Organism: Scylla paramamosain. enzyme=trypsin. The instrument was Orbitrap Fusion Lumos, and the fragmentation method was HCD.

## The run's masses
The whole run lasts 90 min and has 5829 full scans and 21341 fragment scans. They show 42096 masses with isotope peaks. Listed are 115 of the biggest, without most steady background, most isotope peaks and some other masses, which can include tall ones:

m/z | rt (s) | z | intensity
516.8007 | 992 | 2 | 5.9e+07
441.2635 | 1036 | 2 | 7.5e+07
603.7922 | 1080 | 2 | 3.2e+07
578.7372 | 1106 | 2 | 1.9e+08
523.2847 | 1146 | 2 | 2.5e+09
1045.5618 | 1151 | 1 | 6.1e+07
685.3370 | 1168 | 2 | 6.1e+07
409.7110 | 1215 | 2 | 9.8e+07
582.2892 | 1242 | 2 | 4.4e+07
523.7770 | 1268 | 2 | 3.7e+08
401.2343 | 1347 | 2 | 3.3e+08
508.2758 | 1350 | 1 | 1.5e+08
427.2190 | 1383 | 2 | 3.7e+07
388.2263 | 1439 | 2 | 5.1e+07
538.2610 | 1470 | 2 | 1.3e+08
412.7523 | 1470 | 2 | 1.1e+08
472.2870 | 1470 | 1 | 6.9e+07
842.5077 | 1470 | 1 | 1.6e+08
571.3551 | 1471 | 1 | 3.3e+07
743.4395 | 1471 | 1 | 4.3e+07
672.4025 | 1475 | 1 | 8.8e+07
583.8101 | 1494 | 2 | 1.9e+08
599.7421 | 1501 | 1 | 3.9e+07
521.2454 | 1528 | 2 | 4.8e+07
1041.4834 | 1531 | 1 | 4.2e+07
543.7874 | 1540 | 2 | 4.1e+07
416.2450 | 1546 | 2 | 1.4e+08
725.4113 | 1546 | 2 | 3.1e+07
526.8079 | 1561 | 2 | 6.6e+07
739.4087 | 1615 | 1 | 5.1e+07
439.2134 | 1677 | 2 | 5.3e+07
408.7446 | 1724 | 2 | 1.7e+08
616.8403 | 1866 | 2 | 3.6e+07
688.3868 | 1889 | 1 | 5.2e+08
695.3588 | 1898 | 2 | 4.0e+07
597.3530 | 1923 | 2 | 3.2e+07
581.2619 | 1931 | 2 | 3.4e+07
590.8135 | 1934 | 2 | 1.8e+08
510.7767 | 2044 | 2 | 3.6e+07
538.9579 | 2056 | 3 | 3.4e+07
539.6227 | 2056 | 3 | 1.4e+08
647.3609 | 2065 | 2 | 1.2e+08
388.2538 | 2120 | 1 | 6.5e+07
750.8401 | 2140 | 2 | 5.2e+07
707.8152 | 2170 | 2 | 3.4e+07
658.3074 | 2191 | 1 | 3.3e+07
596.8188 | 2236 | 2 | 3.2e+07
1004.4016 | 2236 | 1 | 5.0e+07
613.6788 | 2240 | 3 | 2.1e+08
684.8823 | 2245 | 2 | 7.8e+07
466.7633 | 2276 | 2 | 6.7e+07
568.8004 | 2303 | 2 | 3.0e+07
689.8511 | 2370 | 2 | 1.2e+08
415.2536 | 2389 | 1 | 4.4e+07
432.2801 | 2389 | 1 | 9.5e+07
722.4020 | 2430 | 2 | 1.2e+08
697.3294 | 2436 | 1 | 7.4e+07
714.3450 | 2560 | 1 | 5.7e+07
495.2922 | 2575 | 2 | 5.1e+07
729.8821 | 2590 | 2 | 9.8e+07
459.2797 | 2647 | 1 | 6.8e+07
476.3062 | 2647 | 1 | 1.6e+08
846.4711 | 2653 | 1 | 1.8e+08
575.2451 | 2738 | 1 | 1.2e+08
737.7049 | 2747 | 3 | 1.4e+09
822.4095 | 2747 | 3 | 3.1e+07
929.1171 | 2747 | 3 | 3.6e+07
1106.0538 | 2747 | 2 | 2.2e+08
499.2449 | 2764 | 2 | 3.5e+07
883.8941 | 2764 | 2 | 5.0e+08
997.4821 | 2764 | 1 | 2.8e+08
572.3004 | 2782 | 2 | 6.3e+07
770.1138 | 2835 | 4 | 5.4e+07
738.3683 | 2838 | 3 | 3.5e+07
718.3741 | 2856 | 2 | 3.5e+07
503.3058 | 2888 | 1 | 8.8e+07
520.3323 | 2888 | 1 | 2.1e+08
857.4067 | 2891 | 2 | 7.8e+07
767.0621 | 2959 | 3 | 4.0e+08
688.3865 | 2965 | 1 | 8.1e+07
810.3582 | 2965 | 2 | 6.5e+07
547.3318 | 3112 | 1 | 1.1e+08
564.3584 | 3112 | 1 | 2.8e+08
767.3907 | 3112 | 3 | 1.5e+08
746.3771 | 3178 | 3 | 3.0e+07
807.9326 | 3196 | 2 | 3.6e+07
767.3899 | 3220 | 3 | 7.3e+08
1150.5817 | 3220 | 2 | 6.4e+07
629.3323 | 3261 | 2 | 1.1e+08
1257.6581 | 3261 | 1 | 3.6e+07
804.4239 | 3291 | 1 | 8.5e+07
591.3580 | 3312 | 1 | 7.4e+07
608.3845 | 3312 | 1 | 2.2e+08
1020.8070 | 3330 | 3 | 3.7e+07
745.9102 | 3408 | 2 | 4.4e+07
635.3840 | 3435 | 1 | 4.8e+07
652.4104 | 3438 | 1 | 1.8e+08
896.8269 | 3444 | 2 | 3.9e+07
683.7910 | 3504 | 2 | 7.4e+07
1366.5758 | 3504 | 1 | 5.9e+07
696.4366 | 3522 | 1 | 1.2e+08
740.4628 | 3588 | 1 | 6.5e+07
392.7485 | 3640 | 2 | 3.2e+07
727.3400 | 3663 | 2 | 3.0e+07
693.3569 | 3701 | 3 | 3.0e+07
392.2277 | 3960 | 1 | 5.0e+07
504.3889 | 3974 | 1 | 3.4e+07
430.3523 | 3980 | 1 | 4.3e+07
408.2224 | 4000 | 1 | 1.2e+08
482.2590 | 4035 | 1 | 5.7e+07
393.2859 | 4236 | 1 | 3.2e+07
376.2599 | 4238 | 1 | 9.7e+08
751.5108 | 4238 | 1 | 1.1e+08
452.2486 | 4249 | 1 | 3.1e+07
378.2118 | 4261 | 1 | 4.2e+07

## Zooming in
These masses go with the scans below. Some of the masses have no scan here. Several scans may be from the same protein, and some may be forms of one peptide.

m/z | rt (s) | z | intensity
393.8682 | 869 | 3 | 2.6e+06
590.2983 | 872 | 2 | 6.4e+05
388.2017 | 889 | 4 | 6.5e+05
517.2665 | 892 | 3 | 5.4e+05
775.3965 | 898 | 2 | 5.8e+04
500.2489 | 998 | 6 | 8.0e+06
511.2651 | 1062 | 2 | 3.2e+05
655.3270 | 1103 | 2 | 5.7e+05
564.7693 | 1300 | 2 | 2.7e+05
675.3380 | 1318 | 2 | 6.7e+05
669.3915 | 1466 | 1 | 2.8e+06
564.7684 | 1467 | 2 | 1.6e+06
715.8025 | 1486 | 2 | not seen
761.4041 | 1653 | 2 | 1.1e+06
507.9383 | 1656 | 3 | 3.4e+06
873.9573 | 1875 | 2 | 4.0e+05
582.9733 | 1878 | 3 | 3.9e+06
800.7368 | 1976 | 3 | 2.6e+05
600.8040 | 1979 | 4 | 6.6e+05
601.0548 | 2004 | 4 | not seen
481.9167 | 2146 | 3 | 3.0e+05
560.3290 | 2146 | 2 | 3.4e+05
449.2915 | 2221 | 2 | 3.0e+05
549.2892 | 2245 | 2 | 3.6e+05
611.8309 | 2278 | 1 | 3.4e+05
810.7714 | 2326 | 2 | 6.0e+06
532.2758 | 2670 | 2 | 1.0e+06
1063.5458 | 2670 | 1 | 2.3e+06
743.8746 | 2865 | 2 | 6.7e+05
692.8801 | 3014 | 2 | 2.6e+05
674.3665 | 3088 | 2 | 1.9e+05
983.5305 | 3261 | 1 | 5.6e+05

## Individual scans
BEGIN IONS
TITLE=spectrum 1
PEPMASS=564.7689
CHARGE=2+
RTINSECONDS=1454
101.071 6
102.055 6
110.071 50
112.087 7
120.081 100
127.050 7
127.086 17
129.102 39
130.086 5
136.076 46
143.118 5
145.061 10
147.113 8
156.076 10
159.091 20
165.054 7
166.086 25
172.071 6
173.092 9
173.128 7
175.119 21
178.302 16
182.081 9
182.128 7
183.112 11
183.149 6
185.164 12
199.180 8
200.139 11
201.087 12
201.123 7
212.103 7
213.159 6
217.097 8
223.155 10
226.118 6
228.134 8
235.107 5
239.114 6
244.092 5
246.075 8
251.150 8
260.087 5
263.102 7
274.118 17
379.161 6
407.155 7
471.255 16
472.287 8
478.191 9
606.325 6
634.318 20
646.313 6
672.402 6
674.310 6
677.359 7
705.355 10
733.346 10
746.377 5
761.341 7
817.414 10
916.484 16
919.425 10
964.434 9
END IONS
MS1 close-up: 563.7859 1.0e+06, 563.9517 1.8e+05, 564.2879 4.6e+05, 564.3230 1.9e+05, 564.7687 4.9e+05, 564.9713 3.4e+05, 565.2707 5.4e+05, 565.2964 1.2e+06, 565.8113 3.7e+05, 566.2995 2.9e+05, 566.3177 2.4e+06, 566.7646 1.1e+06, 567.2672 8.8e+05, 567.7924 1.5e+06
Fragment ions: y1 +F 166.09, b5 471.26, b6 +Y 634.32, b7 +A 705.36, y2-NH3 263.10, y4-NH3 407.16, y5-NH3 478.19, a6 606.33, a7 677.36, internal VGA 228.13, internal GAD 244.09, internal YASG 379.16, imm(F) 120.08, imm(Y) 136.08
Rank 1: KVGADYASGNF - 0.80

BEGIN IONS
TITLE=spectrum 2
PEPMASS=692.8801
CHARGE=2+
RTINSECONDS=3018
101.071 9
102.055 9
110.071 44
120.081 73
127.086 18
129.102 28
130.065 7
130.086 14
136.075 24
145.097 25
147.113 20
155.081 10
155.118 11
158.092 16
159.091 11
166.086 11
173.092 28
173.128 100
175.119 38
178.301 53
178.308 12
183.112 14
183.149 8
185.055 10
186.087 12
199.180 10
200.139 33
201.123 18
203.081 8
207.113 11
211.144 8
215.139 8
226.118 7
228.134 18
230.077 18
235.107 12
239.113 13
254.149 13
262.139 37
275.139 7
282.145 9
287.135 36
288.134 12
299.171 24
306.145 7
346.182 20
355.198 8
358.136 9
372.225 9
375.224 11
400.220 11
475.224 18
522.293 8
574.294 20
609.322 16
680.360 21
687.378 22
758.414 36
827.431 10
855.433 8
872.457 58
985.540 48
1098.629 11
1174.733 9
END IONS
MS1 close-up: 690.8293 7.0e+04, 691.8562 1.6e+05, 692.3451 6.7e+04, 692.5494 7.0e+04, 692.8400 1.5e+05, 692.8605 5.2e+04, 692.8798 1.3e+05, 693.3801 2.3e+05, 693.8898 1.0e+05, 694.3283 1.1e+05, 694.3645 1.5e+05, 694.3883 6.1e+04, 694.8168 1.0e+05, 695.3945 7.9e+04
Fragment ions: y1 +R 175.12, y3 +NG 346.18, y4 +E 475.22, y5 +V 574.29, y6 +L 687.38, y7 +A 758.41, y8 +N 872.46, y9 +L 985.54, y10 +L 1098.63, b2 +TA 173.09, b3 +N 287.14, b4 +L 400.22, y1-NH3 158.09, y8-NH3 855.43, b2-H2O 155.08, a2 145.10, a4 372.23, internal ANL 299.17, imm(E) 102.06
Rank 1: TANLLNALVENGR - 0.99

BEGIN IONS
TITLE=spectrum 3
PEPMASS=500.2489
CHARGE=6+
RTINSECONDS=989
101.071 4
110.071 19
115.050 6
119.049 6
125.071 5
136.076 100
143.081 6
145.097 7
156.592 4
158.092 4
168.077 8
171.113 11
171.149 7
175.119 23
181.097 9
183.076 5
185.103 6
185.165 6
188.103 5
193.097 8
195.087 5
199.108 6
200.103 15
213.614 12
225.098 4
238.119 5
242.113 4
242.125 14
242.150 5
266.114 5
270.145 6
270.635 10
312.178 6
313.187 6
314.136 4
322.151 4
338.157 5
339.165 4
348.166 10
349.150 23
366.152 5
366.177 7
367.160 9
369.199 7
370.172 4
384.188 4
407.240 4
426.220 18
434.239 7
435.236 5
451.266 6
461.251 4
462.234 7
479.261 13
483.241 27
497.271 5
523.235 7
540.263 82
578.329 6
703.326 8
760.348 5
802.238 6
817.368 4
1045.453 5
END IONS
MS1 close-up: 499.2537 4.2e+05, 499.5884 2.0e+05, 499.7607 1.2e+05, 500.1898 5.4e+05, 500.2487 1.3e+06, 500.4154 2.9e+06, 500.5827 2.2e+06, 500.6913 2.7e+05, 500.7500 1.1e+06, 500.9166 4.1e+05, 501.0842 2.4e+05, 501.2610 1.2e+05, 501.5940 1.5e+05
Fragment ions: no ion series assigned
Rank 1: no peptide assigned

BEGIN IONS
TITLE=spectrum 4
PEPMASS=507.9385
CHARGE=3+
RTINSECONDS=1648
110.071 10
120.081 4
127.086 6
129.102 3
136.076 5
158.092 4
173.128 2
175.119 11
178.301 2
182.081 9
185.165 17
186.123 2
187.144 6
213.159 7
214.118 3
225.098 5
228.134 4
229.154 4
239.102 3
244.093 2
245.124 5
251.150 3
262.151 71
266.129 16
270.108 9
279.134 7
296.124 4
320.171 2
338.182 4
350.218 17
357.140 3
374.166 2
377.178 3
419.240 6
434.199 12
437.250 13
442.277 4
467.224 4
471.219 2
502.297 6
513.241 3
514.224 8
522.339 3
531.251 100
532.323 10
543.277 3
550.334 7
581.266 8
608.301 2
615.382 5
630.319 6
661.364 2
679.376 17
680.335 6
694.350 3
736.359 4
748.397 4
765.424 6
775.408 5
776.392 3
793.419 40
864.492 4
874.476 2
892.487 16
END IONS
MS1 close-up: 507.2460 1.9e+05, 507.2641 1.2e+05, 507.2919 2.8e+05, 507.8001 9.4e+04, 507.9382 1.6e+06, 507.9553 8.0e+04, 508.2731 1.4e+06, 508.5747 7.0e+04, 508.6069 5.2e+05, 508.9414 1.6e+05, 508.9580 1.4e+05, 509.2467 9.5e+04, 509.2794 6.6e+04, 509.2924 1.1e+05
Fragment ions: y1 +R 175.12, y2 +S 262.15, y3 +D 377.18, y4 +G 434.20, y5 +P 531.25, y5²⁺ 266.13, y6 +V 630.32, y10²⁺ 543.28, b2 +VL 213.16, b3 +H 350.22, b4 +S 437.25, b5 +I 550.33, b6 +E 679.38, b7 +N 793.42, b8 +V 892.49, y1-NH3 158.09, y2-NH3 245.12, y5-H2O 513.24, y5-NH3 514.22, b4-H2O 419.24, b5-H2O 532.32, b6-H2O 661.36, b7-H2O 775.41, b7-NH3 776.39, b8-H2O 874.48, a2 185.17, a5 522.34, a7 765.42, a8 864.49, internal NV-CO 186.12, internal NV 214.12, internal HS 225.10, internal EN 244.09, internal LH 251.15, internal PGD 270.11, internal LHS-H2O 320.17, internal LHS 338.18, internal PGDS 357.14, internal HSIE 467.22, imm(H) 110.07
Rank 1: VLHSIENVVPGDSR - 0.99

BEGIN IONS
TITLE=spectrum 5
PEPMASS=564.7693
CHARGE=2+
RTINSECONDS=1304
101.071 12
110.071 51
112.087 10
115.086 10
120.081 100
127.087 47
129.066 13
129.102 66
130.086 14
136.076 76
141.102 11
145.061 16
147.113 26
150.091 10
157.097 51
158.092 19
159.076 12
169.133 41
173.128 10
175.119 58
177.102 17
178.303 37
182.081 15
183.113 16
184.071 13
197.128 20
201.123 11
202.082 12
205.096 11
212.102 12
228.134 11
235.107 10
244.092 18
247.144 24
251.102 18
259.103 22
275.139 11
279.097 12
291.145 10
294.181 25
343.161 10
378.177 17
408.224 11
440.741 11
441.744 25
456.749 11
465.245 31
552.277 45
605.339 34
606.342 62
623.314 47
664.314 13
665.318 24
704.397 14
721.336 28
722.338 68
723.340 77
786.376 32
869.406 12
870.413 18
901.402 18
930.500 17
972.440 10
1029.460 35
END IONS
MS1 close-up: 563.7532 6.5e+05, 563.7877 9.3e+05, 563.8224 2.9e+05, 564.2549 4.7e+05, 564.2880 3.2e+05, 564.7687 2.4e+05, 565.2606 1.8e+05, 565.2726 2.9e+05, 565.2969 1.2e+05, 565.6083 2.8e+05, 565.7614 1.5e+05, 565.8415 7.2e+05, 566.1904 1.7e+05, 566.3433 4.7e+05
Fragment ions: y1 +K 147.11, y2 +F 294.18, y3 +N 408.22, y4 +G 465.25, y5 +S 552.28, y6 +A 623.31, y7 +Y 786.38, y8 +D 901.40, y9 +A 972.44, y10 +G 1029.46, b2 +VG 157.10, b3 +A 228.13, b4 +D 343.16, y1-NH3 130.09, a2 129.10, internal GAD 244.09, internal SGN 259.10, imm(F) 120.08, imm(Y) 136.08
Rank 1: VGADYASGNFK - 0.99

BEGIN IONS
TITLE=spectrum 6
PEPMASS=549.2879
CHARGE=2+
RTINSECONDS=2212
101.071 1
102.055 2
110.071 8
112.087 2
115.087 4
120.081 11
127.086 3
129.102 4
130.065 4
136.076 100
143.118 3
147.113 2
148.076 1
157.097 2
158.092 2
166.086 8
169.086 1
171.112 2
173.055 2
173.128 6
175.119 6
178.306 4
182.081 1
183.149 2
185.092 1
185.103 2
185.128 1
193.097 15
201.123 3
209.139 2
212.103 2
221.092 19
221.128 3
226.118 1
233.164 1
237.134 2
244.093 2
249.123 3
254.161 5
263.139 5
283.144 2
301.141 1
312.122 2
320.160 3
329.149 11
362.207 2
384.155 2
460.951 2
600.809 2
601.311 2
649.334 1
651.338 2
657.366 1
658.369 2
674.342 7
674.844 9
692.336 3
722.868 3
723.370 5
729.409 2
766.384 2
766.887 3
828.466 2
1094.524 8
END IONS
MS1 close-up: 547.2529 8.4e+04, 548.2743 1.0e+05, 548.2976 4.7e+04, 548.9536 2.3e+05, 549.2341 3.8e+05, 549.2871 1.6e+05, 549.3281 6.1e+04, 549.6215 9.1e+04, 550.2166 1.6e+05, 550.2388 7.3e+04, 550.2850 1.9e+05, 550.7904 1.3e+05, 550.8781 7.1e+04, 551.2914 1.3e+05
Fragment ions: no ion series assigned
Rank 1: no confident match

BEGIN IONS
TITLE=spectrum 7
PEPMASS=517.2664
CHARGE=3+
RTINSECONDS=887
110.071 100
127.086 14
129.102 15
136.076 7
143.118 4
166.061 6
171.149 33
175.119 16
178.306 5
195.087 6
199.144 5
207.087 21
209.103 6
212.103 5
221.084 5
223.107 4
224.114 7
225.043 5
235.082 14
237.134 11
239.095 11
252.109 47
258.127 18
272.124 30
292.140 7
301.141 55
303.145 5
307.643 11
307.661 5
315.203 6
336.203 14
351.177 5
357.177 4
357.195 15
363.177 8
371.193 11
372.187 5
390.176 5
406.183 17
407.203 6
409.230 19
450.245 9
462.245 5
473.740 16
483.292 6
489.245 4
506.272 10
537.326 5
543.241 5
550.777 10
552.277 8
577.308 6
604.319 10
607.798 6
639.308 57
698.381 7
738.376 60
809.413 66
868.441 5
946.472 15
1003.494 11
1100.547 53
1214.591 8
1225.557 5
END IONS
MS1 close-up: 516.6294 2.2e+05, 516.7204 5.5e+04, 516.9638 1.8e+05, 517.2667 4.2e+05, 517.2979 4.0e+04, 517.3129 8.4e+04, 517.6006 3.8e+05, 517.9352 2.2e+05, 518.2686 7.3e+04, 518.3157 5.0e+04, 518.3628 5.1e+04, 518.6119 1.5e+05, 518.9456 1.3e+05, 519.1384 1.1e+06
Fragment ions: y4 552.28, y5 +S 639.31, y6 +V 738.38, y7 +A 809.41, y8 +H 946.47, y8²⁺ 473.74, y9 +G 1003.49, y10 +P 1100.55, y10²⁺ 550.78, y11 +N 1214.59, y11²⁺ 607.80, b2 +VV 199.14, b3 +H 336.20, b4 +N 450.25, b6 +PG 604.32, b7²⁺ +H 371.19, y3-NH3 372.19, a2 171.15, internal GH 195.09, internal HA 209.10, internal NP 212.10, internal HN-CO 224.11, internal VH 237.13, internal HN 252.11, internal PGH 292.14, internal VHN 351.18, internal PGHA 363.18, internal HNPG 406.18, internal SYR 407.20, internal PGHAV 462.25, internal VSYR 506.27, imm(H) 110.07, imm(Y) 136.08
Rank 1: VVHNPGHAVSYRVD - 0.99

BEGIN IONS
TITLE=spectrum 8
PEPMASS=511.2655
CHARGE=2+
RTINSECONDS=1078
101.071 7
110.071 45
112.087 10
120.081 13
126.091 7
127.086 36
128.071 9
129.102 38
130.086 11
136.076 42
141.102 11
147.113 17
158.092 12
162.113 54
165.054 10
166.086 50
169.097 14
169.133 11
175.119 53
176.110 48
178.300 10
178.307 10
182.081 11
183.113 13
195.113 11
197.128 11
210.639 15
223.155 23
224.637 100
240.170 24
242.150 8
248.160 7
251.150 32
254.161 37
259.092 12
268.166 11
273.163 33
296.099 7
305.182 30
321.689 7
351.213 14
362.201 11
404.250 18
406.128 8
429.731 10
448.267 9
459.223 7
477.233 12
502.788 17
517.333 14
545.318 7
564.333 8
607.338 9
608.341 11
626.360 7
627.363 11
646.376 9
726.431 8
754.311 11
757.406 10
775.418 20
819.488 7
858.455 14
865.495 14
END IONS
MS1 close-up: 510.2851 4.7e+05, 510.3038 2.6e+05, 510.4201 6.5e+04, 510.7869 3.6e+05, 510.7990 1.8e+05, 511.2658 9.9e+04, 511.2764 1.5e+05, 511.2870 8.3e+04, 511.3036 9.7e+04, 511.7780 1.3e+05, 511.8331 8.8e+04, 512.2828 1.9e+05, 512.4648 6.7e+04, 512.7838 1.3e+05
Fragment ions: y1 +K 147.11, y2 +T 248.16, y3 +G 305.18, y4 +V 404.25, y5 +I 517.33, y6 +E 646.38, y7 +E 775.42, y1-H2O 129.10, y1-NH3 130.09, y7-H2O 757.41, y8-CH4SO 858.46, b2-CH4SO 183.11
Rank 1: VM[Oxidation]EEIVGTK - 0.90

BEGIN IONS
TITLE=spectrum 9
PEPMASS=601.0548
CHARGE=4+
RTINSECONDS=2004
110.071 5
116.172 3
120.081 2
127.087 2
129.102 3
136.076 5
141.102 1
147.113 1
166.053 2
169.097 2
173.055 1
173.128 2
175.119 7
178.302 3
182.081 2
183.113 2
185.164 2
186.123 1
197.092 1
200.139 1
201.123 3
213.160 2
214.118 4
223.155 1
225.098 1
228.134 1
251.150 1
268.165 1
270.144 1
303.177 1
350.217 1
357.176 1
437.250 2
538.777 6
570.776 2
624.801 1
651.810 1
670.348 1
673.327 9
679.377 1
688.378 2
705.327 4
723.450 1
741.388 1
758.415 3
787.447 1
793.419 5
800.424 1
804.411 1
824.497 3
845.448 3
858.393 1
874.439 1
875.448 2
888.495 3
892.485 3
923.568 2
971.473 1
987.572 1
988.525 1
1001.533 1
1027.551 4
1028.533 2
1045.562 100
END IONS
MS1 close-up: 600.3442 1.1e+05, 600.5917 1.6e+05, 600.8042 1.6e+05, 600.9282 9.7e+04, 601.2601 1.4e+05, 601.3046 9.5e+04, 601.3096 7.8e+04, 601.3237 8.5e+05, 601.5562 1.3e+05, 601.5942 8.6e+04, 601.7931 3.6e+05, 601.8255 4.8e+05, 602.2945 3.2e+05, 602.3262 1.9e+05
Fragment ions: y1 +R 175.12, y9²⁺ 570.78, y12²⁺ +PGD 705.33, b2 +VL 213.16, b3 +H 350.22, b4 +S 437.25, b6 +IE 679.38, b7 +N 793.42, b8 +V 892.49, y6-CH4SO 670.35, y9-CH4SO²⁺ 538.78, y12-CH4SO²⁺ 673.33, a2 185.16, imm(H) 110.07, imm(Y) 136.08
Rank 1: VLHSIENVVPGDSRYPM[Oxidation]VSER selected as M+1 - 0.75 / VLHSIENVVP[Oxidation]GDSRYPMVSER selected as M+1 - 0.05 / VLHSIENVVPGDSRYP[Oxidation]MVSER selected as M+1 - 0.05
The site of the modification is ambiguous.

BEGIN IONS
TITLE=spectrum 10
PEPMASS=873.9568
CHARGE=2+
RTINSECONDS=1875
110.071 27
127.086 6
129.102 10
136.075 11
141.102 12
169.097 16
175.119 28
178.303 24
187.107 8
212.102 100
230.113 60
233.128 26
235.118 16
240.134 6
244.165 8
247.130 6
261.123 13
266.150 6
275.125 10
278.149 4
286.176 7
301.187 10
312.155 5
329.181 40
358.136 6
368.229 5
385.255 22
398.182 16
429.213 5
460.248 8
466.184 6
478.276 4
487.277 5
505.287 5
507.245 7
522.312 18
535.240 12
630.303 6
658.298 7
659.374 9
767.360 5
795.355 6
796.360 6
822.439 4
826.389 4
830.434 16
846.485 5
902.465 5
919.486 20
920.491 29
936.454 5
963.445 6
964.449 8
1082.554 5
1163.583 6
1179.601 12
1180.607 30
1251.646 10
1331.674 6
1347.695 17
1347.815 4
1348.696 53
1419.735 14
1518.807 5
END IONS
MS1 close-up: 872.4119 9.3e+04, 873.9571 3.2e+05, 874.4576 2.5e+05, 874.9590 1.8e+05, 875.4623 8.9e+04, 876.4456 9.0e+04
Fragment ions: y1 +R 175.12, y3 +PL 385.26, y4 +H 522.31, y5 +H 659.37, y6 +Y 822.44, y7 +P 919.49, y7²⁺ 460.25, y8 +Y 1082.55, y9 +P 1179.60, y11 +PA 1347.70, b2 +[Carbamyl]-SV 230.11, b3 +V 329.18, y3-NH3 368.23, y4-NH3 505.29, y7-NH3 902.47, b2-H2O 212.10, a3 301.19, internal AP-CO 141.10, internal AP 169.10, internal PY-CO 233.13, internal HP 235.12, internal APA 240.13, internal HH-CO 247.13, internal PY 261.12, internal PAP 266.15, internal HH 275.13, internal PYH 398.18, internal PAPY 429.21, internal PYHH 535.24, internal PYPYH 658.30, internal PYPYHH 795.36, imm(H) 110.07, imm(Y) 136.08
Rank 1: [Carbamyl]-SVVAPAPYPYHHPLR - 0.85

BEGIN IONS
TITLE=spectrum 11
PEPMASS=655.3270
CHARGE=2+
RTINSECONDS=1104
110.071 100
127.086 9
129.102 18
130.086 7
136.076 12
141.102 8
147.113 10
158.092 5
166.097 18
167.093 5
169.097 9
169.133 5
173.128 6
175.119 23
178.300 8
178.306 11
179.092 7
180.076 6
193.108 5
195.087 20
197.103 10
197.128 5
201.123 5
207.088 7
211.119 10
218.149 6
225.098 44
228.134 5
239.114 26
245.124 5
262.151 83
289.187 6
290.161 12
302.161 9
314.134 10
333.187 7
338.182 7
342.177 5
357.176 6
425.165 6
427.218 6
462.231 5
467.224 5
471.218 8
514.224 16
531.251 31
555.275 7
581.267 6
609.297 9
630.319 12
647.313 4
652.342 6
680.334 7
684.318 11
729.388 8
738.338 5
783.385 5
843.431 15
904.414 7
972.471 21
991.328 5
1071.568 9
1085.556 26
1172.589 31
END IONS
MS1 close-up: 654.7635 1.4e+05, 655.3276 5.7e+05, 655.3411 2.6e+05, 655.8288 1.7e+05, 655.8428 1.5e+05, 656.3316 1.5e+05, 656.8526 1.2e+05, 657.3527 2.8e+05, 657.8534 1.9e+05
Relative to scan 4, this peptide measures about 212.15 Da lighter. The peaks in common include scan 4's y1, y2, y5 and y6. Moved by the same mass: scan 4's b4 to 225.10 (b2 here), b5 to 338.18 (b3 here), b6 to 467.22 (b4 here), b7 to 581.27 (b5 here), b8 to 680.33 (b6 here).
Fragment ions: y1 +R 175.12, y2 +S 262.15, y5 +PGD 531.25, y6 +V 630.32, y7 +V 729.39, y8 +N 843.43, y9 +E 972.47, y10 +I 1085.56, y11 +S 1172.59, b2 +HS 225.10, b3 +I 338.18, b4 +E 467.22, b5 +N 581.27, b6 +V 680.33, y1-NH3 158.09, y2-NH3 245.12, y5-NH3 514.22, b2-H2O 207.09, a2 197.10, a6 652.34, internal VP-CO 169.13, internal SI-CO 173.13, internal VP 197.13, internal SI 201.12, internal IEN 357.18, imm(H) 110.07
Rank 1: HSIENVVPGDSR - 0.99

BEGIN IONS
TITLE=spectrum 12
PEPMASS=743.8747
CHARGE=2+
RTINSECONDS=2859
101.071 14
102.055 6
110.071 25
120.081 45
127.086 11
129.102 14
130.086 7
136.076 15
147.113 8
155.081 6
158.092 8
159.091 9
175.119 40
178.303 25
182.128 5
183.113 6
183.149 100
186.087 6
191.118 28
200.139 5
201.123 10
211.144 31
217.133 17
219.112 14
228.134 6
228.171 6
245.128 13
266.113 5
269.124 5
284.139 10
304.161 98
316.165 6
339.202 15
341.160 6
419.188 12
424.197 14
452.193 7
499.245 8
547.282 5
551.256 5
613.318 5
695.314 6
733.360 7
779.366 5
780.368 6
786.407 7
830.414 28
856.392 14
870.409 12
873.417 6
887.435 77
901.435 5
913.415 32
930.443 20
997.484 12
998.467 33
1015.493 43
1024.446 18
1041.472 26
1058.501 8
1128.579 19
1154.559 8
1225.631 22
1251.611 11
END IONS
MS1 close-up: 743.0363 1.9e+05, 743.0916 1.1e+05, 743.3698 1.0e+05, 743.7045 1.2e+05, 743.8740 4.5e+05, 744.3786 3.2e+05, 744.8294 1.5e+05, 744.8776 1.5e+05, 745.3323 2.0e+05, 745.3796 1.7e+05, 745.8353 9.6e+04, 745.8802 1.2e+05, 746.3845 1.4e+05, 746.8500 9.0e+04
Fragment ions: no ion series assigned
Rank 1: no peptide assigned

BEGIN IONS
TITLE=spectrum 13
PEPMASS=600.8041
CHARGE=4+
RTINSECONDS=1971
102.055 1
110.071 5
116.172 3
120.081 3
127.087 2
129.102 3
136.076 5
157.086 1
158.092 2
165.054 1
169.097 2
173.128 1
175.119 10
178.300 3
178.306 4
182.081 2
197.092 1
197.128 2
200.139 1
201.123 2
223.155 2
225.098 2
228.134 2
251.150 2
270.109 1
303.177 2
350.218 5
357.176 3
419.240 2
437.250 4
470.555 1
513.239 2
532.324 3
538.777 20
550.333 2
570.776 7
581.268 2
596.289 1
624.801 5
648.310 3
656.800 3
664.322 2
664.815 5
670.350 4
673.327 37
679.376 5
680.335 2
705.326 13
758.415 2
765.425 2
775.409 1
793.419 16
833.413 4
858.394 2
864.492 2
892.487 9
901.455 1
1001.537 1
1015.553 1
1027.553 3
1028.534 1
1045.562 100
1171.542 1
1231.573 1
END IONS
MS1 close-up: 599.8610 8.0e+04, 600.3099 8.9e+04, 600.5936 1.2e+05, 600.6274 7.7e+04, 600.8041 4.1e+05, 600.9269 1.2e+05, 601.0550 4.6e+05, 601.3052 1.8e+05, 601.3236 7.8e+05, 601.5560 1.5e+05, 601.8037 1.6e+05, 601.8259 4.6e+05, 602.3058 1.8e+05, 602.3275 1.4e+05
Relative to scan 4, this peptide measures about 878.39 Da heavier. Recurring here: scan 4's b3, b4, b5, b6, b7, b8 and y1. Moved by the same mass, divided by the ion's charge: that scan's y5²⁺ to 705.33 (y12²⁺ here).
Fragment ions: y1 +R 175.12, y9²⁺ 570.78, y11²⁺ +GD 656.80, y12²⁺ +P 705.33, y12³⁺ 470.56, b3 +VLH 350.22, b4 +S 437.25, b5 +I 550.33, b6 +E 679.38, b7 +N 793.42, b8 +V 892.49, y1-NH3 158.09, y6-CH4SO 670.35, y7-CH4SO 833.41, y9-CH4SO²⁺ 538.78, y11-CH4SO²⁺ 624.80, y12-CH4SO²⁺ 673.33, b4-H2O 419.24, b5-H2O 532.32, b7-H2O 775.41, a7 765.43, a8 864.49, internal PGD 270.11, internal IEN 357.18, internal PGDSR 513.24, imm(E) 102.06, imm(H) 110.07, imm(Y) 136.08
Rank 1: VLHSIENVVPGDSRYPM[Oxidation]VSER - 0.99

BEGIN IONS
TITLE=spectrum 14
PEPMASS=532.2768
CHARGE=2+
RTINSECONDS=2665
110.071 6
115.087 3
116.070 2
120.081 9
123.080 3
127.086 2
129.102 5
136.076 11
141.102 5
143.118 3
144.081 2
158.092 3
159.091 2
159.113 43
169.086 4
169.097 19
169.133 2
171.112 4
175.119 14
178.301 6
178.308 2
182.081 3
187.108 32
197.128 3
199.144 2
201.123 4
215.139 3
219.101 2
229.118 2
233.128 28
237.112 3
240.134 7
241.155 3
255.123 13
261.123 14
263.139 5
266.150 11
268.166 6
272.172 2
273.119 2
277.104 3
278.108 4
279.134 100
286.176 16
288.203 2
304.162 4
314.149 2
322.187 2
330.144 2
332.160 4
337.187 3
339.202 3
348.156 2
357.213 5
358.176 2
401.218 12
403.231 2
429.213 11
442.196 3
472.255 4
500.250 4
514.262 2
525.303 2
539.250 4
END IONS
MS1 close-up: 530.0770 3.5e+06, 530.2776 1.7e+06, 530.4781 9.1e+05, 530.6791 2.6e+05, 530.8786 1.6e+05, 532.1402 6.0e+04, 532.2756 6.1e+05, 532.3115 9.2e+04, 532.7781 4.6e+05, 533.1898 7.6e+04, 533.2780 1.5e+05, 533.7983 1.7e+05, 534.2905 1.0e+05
Fragment ions: y1 +Y 182.08, y2 +P 279.13, y3 +Y 442.20, y4 +P 539.25, b2 +SV 187.11, b3 +V 286.18, b4 +A 357.21, b6 +PA 525.30, y2-H2O 261.12, b2-H2O 169.10, b3-H2O 268.17, b4-H2O 339.20, a2 159.11, internal VA-CO 143.12, internal VA 171.11, internal VV 199.14, internal APA 240.13, internal PAP 266.15, internal APY 332.16, internal APAP 337.19, internal PYP 358.18, internal PAPY 429.21, imm(Y) 136.08
Rank 1: SVVAPAPYPY - 0.99

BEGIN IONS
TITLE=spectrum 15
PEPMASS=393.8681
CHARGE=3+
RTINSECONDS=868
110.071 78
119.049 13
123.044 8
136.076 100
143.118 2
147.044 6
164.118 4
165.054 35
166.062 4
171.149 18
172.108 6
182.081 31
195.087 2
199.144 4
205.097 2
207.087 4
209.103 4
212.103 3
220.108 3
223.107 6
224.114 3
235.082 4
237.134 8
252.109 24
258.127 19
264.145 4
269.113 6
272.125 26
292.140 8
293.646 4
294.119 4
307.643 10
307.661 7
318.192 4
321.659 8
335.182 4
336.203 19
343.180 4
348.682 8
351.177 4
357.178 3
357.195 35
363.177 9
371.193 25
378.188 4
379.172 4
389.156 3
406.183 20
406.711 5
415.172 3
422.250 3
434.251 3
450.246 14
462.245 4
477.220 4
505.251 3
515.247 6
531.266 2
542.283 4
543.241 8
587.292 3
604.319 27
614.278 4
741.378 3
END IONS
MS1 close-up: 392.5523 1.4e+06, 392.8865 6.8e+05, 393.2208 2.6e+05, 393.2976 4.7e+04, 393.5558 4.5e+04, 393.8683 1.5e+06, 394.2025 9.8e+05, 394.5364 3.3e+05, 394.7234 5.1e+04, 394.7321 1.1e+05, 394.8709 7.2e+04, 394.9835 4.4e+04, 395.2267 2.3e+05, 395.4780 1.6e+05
Against scan 7, this peptide measures about 370.19 Da lighter. Recurring here: scan 7's b2, b3, b4, b6 and b7²⁺. Moved by the same mass: scan 7's y4 to 182.08 (y1 here), y5 to 269.11 (y2 here).
Fragment ions: y1 +Y 182.08, y2 +S 269.11, b2 +VV 199.14, b3 +H 336.20, b4 +N 450.25, b6 +PG 604.32, b7 +H 741.38, b7²⁺ 371.19, b8²⁺ +A 406.71, b3-H2O 318.19, b6-NH3 587.29, a2 171.15, a4 422.25, internal GH 195.09, internal HA 209.10, internal NP 212.10, internal HN-CO 224.11, internal VH 237.13, internal HN 252.11, internal PGH 292.14, internal VHN 351.18, internal PGHA 363.18, internal HNPG 406.18, internal PGHAV 462.25, imm(H) 110.07, imm(Y) 136.08
Rank 1: VVHNPGHAVSY - 0.99

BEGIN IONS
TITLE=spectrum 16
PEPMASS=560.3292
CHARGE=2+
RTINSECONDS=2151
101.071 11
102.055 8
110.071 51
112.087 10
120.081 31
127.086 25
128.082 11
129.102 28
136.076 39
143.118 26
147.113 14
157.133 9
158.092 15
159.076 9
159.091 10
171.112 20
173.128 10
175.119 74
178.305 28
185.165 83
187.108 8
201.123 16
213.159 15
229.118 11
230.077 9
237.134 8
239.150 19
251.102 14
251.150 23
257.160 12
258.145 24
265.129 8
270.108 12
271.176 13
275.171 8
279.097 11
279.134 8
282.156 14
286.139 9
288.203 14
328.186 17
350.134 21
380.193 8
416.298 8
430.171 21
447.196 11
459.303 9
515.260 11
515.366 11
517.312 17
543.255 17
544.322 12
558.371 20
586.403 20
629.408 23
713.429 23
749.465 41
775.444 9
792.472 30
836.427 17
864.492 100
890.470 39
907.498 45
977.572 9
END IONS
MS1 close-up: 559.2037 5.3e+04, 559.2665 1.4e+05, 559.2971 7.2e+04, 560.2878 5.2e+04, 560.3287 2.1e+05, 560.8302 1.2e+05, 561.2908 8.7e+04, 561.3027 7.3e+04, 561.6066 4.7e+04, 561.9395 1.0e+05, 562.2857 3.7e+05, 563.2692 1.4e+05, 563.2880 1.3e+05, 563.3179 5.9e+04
Fragment ions: y1 +R 175.12, y2 +I 288.20, y3 +K[Carbamyl] 459.30, y4 +V 558.37, y5 +A 629.41, y6 +Y 792.47, y7 +D 907.50, b2 +VI 213.16, b3 +D 328.19, y1-NH3 158.09, y2-NH3 271.18, y6-NH3 775.44, y7-NH3 890.47, a2 185.17, internal DYA 350.13, imm(R-NH3) 112.09, imm(Y) 136.08
Rank 1: VIDYAVK[Carbamyl]IR - 0.90

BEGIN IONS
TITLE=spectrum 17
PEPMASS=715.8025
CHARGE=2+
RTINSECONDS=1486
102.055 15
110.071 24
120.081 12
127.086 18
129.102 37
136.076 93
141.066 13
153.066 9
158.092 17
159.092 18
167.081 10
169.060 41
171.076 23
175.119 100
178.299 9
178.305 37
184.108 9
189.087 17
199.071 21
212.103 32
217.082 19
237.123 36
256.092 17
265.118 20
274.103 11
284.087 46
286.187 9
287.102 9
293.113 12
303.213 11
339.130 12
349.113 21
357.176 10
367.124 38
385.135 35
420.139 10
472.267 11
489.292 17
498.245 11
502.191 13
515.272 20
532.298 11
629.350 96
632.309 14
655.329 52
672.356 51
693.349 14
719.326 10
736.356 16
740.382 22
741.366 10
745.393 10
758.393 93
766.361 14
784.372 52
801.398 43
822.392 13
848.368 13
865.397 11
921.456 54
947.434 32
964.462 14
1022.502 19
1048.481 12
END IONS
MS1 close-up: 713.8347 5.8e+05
Fragment ions: y1 +R 175.12, y3 +WK[Carbamyl] 532.30, y5 +GM[Oxidation] 736.36, y6 +E 865.40, y1-NH3 158.09, y3-NH3 515.27, y5-CH4SO 672.36, y5-NH3 719.33, y6-CH4SO 801.40, y6-NH3 848.37, y7-CH4SO 964.46, b2-H2O 169.06, b3-H2O 284.09, b4-H2O 385.14, a1 102.06, a3 274.10, imm(Y) 136.08, imm(W) 159.09
Rank 1: EGDTYEGM[Oxidation]WK[Carbamyl]R - 0.30

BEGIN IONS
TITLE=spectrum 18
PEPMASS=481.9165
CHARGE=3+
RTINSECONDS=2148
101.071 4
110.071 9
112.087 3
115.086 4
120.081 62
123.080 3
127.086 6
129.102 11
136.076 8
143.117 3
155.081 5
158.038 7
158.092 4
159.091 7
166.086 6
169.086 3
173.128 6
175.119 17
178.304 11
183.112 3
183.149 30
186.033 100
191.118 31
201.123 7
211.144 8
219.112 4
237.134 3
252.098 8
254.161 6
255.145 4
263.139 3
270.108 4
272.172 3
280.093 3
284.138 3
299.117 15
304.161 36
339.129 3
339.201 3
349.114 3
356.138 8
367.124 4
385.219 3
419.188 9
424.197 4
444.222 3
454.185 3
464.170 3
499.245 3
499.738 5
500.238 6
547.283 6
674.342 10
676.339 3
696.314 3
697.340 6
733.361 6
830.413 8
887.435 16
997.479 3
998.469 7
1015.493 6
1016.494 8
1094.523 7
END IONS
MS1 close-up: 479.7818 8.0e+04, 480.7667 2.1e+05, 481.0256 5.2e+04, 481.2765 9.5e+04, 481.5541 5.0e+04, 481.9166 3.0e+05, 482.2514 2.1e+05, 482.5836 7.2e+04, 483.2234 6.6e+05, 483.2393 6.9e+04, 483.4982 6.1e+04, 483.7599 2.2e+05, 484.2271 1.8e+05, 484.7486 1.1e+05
Fragment ions: y1 +R 175.12, y2 +E 304.16, y3 +D 419.19, y4 +K 547.28, y5 +W 733.36, y6 +P 830.41, y7 +G 887.44, y7²⁺ 444.22, y8 +Q 1015.49, b2 +AF 219.11, y1-NH3 158.09, y8-H2O 997.48, y8-NH3 998.47, y8-H2O²⁺ 499.25, y8-NH3²⁺ 499.74, a2 191.12, internal PIQ 339.20, imm(Q) 101.07, imm(R-NH3) 112.09, imm(F) 120.08, imm(W) 159.09, y8-NH3²⁺ M+1 500.24
Rank 1: AFPIQGPWKDER - 0.99

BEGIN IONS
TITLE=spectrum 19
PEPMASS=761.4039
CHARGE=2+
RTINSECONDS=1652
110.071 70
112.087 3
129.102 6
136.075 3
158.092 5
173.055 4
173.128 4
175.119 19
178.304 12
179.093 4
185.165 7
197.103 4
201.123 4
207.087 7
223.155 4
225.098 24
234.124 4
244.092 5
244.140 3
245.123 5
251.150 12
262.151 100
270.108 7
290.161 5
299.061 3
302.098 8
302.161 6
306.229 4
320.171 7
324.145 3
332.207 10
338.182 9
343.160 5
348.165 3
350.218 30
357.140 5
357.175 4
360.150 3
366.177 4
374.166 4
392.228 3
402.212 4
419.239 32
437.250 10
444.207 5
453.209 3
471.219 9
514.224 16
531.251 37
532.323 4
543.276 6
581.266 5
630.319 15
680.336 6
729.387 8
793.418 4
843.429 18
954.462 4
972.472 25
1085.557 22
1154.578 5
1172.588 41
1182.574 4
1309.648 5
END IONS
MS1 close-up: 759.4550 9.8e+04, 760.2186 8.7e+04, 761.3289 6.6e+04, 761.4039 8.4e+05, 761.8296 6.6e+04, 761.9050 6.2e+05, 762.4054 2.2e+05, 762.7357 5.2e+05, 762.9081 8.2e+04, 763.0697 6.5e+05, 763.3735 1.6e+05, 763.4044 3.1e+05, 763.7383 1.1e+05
The same neutral mass as scan 4, in a different charge state and at about the same time. Shared peaks include scan 4's b3, b4, b7, y1, y2, y5, y6 and y10²⁺.
Fragment ions: y1 +R 175.12, y2 +S 262.15, y5 +PGD 531.25, y6 +V 630.32, y7 +V 729.39, y8 +N 843.43, y9 +E 972.47, y10 +I 1085.56, y10²⁺ 543.28, y11 +S 1172.59, y12 +H 1309.65, b3 +VLH 350.22, b4 +S 437.25, b7 +IEN 793.42, y1-NH3 158.09, y2-H2O 244.14, y2-NH3 245.12, y3-NH3 360.15, y5-NH3 514.22, y9-H2O 954.46, y11-H2O 1154.58, b3-H2O 332.21, b4-H2O 419.24, b5-H2O 532.32, a2 185.17, internal GD 173.06, internal SI-CO 173.13, internal HS-CO 197.10, internal SI 201.12, internal HS-H2O 207.09, internal LH-CO 223.16, internal HS 225.10, internal EN 244.09, internal LH 251.15, internal PGD 270.11, internal LHS-H2O 320.17, internal LHS 338.18, internal ENV 343.16, internal PGDS 357.14, internal IEN 357.18, internal SIEN 444.21, imm(H) 110.07, imm(R-NH3) 112.09
Rank 1: VLHSIENVVPGDSR - 0.99

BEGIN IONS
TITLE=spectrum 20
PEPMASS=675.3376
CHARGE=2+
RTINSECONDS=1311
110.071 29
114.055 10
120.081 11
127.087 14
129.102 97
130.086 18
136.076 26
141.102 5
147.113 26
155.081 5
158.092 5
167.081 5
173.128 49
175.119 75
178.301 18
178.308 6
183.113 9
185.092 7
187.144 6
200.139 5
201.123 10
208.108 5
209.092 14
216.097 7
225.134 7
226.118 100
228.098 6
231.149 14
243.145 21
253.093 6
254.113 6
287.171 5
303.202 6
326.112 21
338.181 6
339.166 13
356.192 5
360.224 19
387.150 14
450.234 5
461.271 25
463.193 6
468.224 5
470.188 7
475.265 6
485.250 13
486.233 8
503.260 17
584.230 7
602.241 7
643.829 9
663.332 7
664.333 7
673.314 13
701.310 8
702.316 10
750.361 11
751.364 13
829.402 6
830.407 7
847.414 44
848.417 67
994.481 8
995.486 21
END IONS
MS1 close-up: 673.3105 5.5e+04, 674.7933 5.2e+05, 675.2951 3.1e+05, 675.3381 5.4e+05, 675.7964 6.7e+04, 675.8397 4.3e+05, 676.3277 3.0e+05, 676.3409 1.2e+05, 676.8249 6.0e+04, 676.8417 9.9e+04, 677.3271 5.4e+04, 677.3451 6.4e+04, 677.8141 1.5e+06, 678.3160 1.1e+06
Fragment ions: y1 +K 147.11, y3 +GV 303.20, y4 +G 360.22, y5 +T 461.27, y7 +SD 663.33, y8 +S 750.36, y9 +P 847.41, y10 +F 994.48, b1 +[Acetyl]-A 114.06, b2 +N 228.10, b3 +K 356.19, b4 +F 503.26, y1-H2O 129.10, y1-NH3 130.09, y9-H2O 829.40, b3-H2O 338.18, b3-NH3 339.17, b4-H2O 485.25, b4-NH3 486.23, a4 475.27, internal TGG 216.10, internal PSSD 387.15, imm(F) 120.08
Rank 1: [Acetyl]-ANKFPSSDTGGVK - 0.99

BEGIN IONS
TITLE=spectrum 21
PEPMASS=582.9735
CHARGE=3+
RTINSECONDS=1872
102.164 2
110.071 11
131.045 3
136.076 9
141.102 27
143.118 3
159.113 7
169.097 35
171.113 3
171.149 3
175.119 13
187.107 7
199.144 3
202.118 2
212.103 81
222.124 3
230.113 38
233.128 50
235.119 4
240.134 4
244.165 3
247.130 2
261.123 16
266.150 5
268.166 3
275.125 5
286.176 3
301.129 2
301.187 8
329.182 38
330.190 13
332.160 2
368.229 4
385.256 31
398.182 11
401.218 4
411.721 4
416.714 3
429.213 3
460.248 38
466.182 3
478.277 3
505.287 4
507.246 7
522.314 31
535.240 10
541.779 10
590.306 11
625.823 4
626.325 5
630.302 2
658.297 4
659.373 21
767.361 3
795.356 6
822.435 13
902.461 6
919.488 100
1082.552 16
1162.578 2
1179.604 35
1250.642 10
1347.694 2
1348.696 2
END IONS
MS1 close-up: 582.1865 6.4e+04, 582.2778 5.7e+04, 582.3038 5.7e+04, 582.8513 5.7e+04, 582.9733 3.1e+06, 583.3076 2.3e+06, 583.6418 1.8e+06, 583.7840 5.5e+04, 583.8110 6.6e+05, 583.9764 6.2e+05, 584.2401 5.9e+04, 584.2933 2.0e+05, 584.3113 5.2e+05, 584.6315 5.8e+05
The same neutral mass as scan 10, in a different charge state and at about the same time. Recurring here: that scan's y4, y5, y6, y7, y7²⁺, y8, y9 and y11.
Fragment ions: y1 +R 175.12, y3 +PL 385.26, y4 +H 522.31, y5 +H 659.37, y5²⁺ 330.19, y6 +Y 822.44, y6²⁺ 411.72, y7 +P 919.49, y7²⁺ 460.25, y8 +Y 1082.55, y8²⁺ 541.78, y9 +P 1179.60, y9²⁺ 590.31, y10 +A 1250.64, y10²⁺ 625.82, y11 +P 1347.69, b1 +[Carbamyl]-S 131.05, b2 +V 230.11, b3 +V 329.18, y3-NH3 368.23, y4-NH3 505.29, y7-NH3 902.46, y9-NH3 1162.58, b2-H2O 212.10, a2 202.12, a3 301.19, internal AP-CO 141.10, internal VA-CO 143.12, internal AP 169.10, internal VA 171.11, internal VV-CO 171.15, internal VV 199.14, internal PY-CO 233.13, internal HP 235.12, internal APA 240.13, internal HH-CO 247.13, internal PY 261.12, internal PAP 266.15, internal VAP 268.17, internal HH 275.13, internal YH 301.13, internal APY 332.16, internal PYH 398.18, internal PAPY 429.21, internal PYHH 535.24, internal PYPYH 658.30, internal PYPYHH 795.36, imm(H) 110.07, imm(Y) 136.08, y10²⁺ M+1 626.33, y11 M+1 1348.70
Rank 1: [Carbamyl]-SVVAPAPYPYHHPLR - 0.90

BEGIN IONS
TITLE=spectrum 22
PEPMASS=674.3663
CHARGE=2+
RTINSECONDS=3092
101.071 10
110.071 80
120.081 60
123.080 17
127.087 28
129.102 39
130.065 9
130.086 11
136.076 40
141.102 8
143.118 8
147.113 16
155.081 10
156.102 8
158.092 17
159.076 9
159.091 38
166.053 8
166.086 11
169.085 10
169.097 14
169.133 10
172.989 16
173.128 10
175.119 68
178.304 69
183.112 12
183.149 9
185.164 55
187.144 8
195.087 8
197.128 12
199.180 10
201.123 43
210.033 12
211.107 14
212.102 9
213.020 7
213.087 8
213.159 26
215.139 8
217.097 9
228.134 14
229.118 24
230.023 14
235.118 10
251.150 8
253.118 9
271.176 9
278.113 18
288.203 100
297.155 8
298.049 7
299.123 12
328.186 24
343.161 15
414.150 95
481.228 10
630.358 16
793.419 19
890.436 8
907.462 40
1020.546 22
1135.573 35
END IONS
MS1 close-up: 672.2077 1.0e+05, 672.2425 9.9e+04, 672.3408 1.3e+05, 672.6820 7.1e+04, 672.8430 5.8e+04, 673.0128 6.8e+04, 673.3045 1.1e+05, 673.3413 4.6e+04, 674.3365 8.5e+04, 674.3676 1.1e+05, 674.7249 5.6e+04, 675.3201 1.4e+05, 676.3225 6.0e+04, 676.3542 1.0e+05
Fragment ions: y1 +R 175.12, y2 +L 288.20, y5 +NID 630.36, y6 +Y 793.42, y7 +N 907.46, y8 +I 1020.55, y9 +D 1135.57, b2 +VL 213.16, b3 +D 328.19, y1-NH3 158.09, y2-NH3 271.18, y7-NH3 890.44, a2 185.16, internal DIN 343.16, imm(Y) 136.08
Rank 1: VLDINYNIDLR - 0.99

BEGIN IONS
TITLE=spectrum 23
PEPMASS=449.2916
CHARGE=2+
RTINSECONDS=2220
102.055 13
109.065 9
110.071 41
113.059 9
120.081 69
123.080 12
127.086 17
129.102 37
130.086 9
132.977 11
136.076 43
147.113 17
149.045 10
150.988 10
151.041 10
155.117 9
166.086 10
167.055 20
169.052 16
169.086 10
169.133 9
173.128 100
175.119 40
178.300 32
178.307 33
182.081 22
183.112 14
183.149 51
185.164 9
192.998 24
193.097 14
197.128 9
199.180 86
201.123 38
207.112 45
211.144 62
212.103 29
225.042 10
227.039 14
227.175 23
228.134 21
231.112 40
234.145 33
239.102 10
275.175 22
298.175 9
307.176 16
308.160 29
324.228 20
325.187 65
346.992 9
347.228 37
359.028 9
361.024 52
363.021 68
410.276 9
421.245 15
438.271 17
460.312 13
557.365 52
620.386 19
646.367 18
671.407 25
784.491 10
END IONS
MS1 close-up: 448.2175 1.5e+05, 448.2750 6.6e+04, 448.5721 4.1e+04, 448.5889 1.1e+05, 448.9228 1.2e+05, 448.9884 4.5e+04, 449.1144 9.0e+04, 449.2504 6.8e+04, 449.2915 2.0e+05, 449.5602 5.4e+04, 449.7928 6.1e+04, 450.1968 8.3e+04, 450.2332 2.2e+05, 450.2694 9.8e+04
Fragment ions: y1 +K 147.11, y2 +S 234.15, y3 +L 347.23, y4 +L 460.31, y5 +P 557.37, y6 +N 671.41, y7 +L 784.49, b2 +IL 227.18, b4 +NP 438.27, y1-H2O 129.10, y1-NH3 130.09, b4-NH3 421.25, a2 199.18, a4 410.28, internal PLL 324.23, internal LNP 325.19
Rank 1: ILNPLLSK - 0.99

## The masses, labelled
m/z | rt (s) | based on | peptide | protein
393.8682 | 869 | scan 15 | VVHNPGHAVSY | Cuticle protein 6 (A0AAW0V197)
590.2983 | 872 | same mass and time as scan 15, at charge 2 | VVHNPGHAVSY | Cuticle protein 6 (A0AAW0V197)
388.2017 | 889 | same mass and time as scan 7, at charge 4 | VVHNPGHAVSYRVD | Cuticle protein 6 (A0AAW0V197)
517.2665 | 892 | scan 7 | VVHNPGHAVSYRVD | Cuticle protein 6 (A0AAW0V197)
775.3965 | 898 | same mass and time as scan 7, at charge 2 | VVHNPGHAVSYRVD | Cuticle protein 6 (A0AAW0V197)
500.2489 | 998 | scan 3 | unknown | -
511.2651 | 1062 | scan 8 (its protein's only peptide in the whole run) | VM[Oxidation]EEIVGTK | Carboxypeptidase (A0AAW0U4V9) (rests on one peptide)
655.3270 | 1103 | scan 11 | HSIENVVPGDSR | Complex I-B17 (A0AAW0TQR1)
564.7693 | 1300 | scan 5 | VGADYASGNFK | Complex I-B17 (A0AAW0TQR1)
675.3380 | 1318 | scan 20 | [Acetyl]-ANKFPSSDTGGVK | Complex I-B17 (A0AAW0TQR1)
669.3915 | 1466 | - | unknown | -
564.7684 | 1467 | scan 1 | KVGADYASGNF (uncertain) | Complex I-B17 (A0AAW0TQR1), if the peptide is right
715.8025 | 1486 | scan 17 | EGDTYEGM[Oxidation]WK[Carbamyl]R (only a guess) | Discoidal lipoprotein and beta-glucan binding protein (A0A7T1ND56), if the peptide is right
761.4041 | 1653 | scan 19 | VLHSIENVVPGDSR | Complex I-B17 (A0AAW0TQR1)
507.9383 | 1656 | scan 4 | VLHSIENVVPGDSR | Complex I-B17 (A0AAW0TQR1)
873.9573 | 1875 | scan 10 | [Carbamyl]-SVVAPAPYPYHHPLR | Cuticle protein 6 (A0AAW0V197)
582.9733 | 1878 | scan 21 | [Carbamyl]-SVVAPAPYPYHHPLR | Cuticle protein 6 (A0AAW0V197)
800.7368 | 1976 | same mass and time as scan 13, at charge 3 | VLHSIENVVPGDSRYPM[Oxidation]VSER | Complex I-B17 (A0AAW0TQR1)
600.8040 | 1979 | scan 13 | VLHSIENVVPGDSRYPM[Oxidation]VSER | Complex I-B17 (A0AAW0TQR1)
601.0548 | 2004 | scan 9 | VLHSIENVVPGDSRYPM[Oxidation]VSER selected as M+1 (site uncertain) | Complex I-B17 (A0AAW0TQR1)
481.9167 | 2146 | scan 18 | AFPIQGPWKDER | Complex I-B17 (A0AAW0TQR1)
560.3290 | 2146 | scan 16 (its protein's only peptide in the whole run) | VIDYAVK[Carbamyl]IR | Electron transfer flavoprotein subunit beta (A0AAW0TIW9) (rests on one peptide)
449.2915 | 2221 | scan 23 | ILNPLLSK | Oligomycin sensitivity conferral protein (A0AAW0T5F9)
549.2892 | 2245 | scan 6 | unknown | -
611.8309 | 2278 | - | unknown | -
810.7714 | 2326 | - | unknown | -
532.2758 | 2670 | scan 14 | SVVAPAPYPY | Cuticle protein 6 (A0AAW0V197)
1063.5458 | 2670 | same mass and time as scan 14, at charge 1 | SVVAPAPYPY | Cuticle protein 6 (A0AAW0V197)
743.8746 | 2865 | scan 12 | unknown | -
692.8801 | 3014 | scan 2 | TANLLNALVENGR | Oligomycin sensitivity conferral protein (A0AAW0T5F9)
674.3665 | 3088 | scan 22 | VLDINYNIDLR | Discoidal lipoprotein and beta-glucan binding protein (A0A7T1ND56)
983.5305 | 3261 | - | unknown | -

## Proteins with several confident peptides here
- Scans 2 and 23: 2 peptides of Oligomycin sensitivity conferral protein (O3P69_018607, A0AAW0T5F9). These scans cover residues 73-80 and 100-112 of its 208 residues.
- Scans 4, 5, 9, 11, 13, 18, 19 and 20: 6 peptides of Complex I-B17 (O3P69_020593, A0AAW0TQR1). These scans cover residues 2-26, 131-151 and 153-163 of its 167 residues. Scan 1 may belong here too.
- Scans 7, 10, 14, 15 and 21: 4 peptides of Cuticle protein 6 (O3P69_007025, A0AAW0V197). These scans cover residues 186-200 and 244-257 of its 257 residues.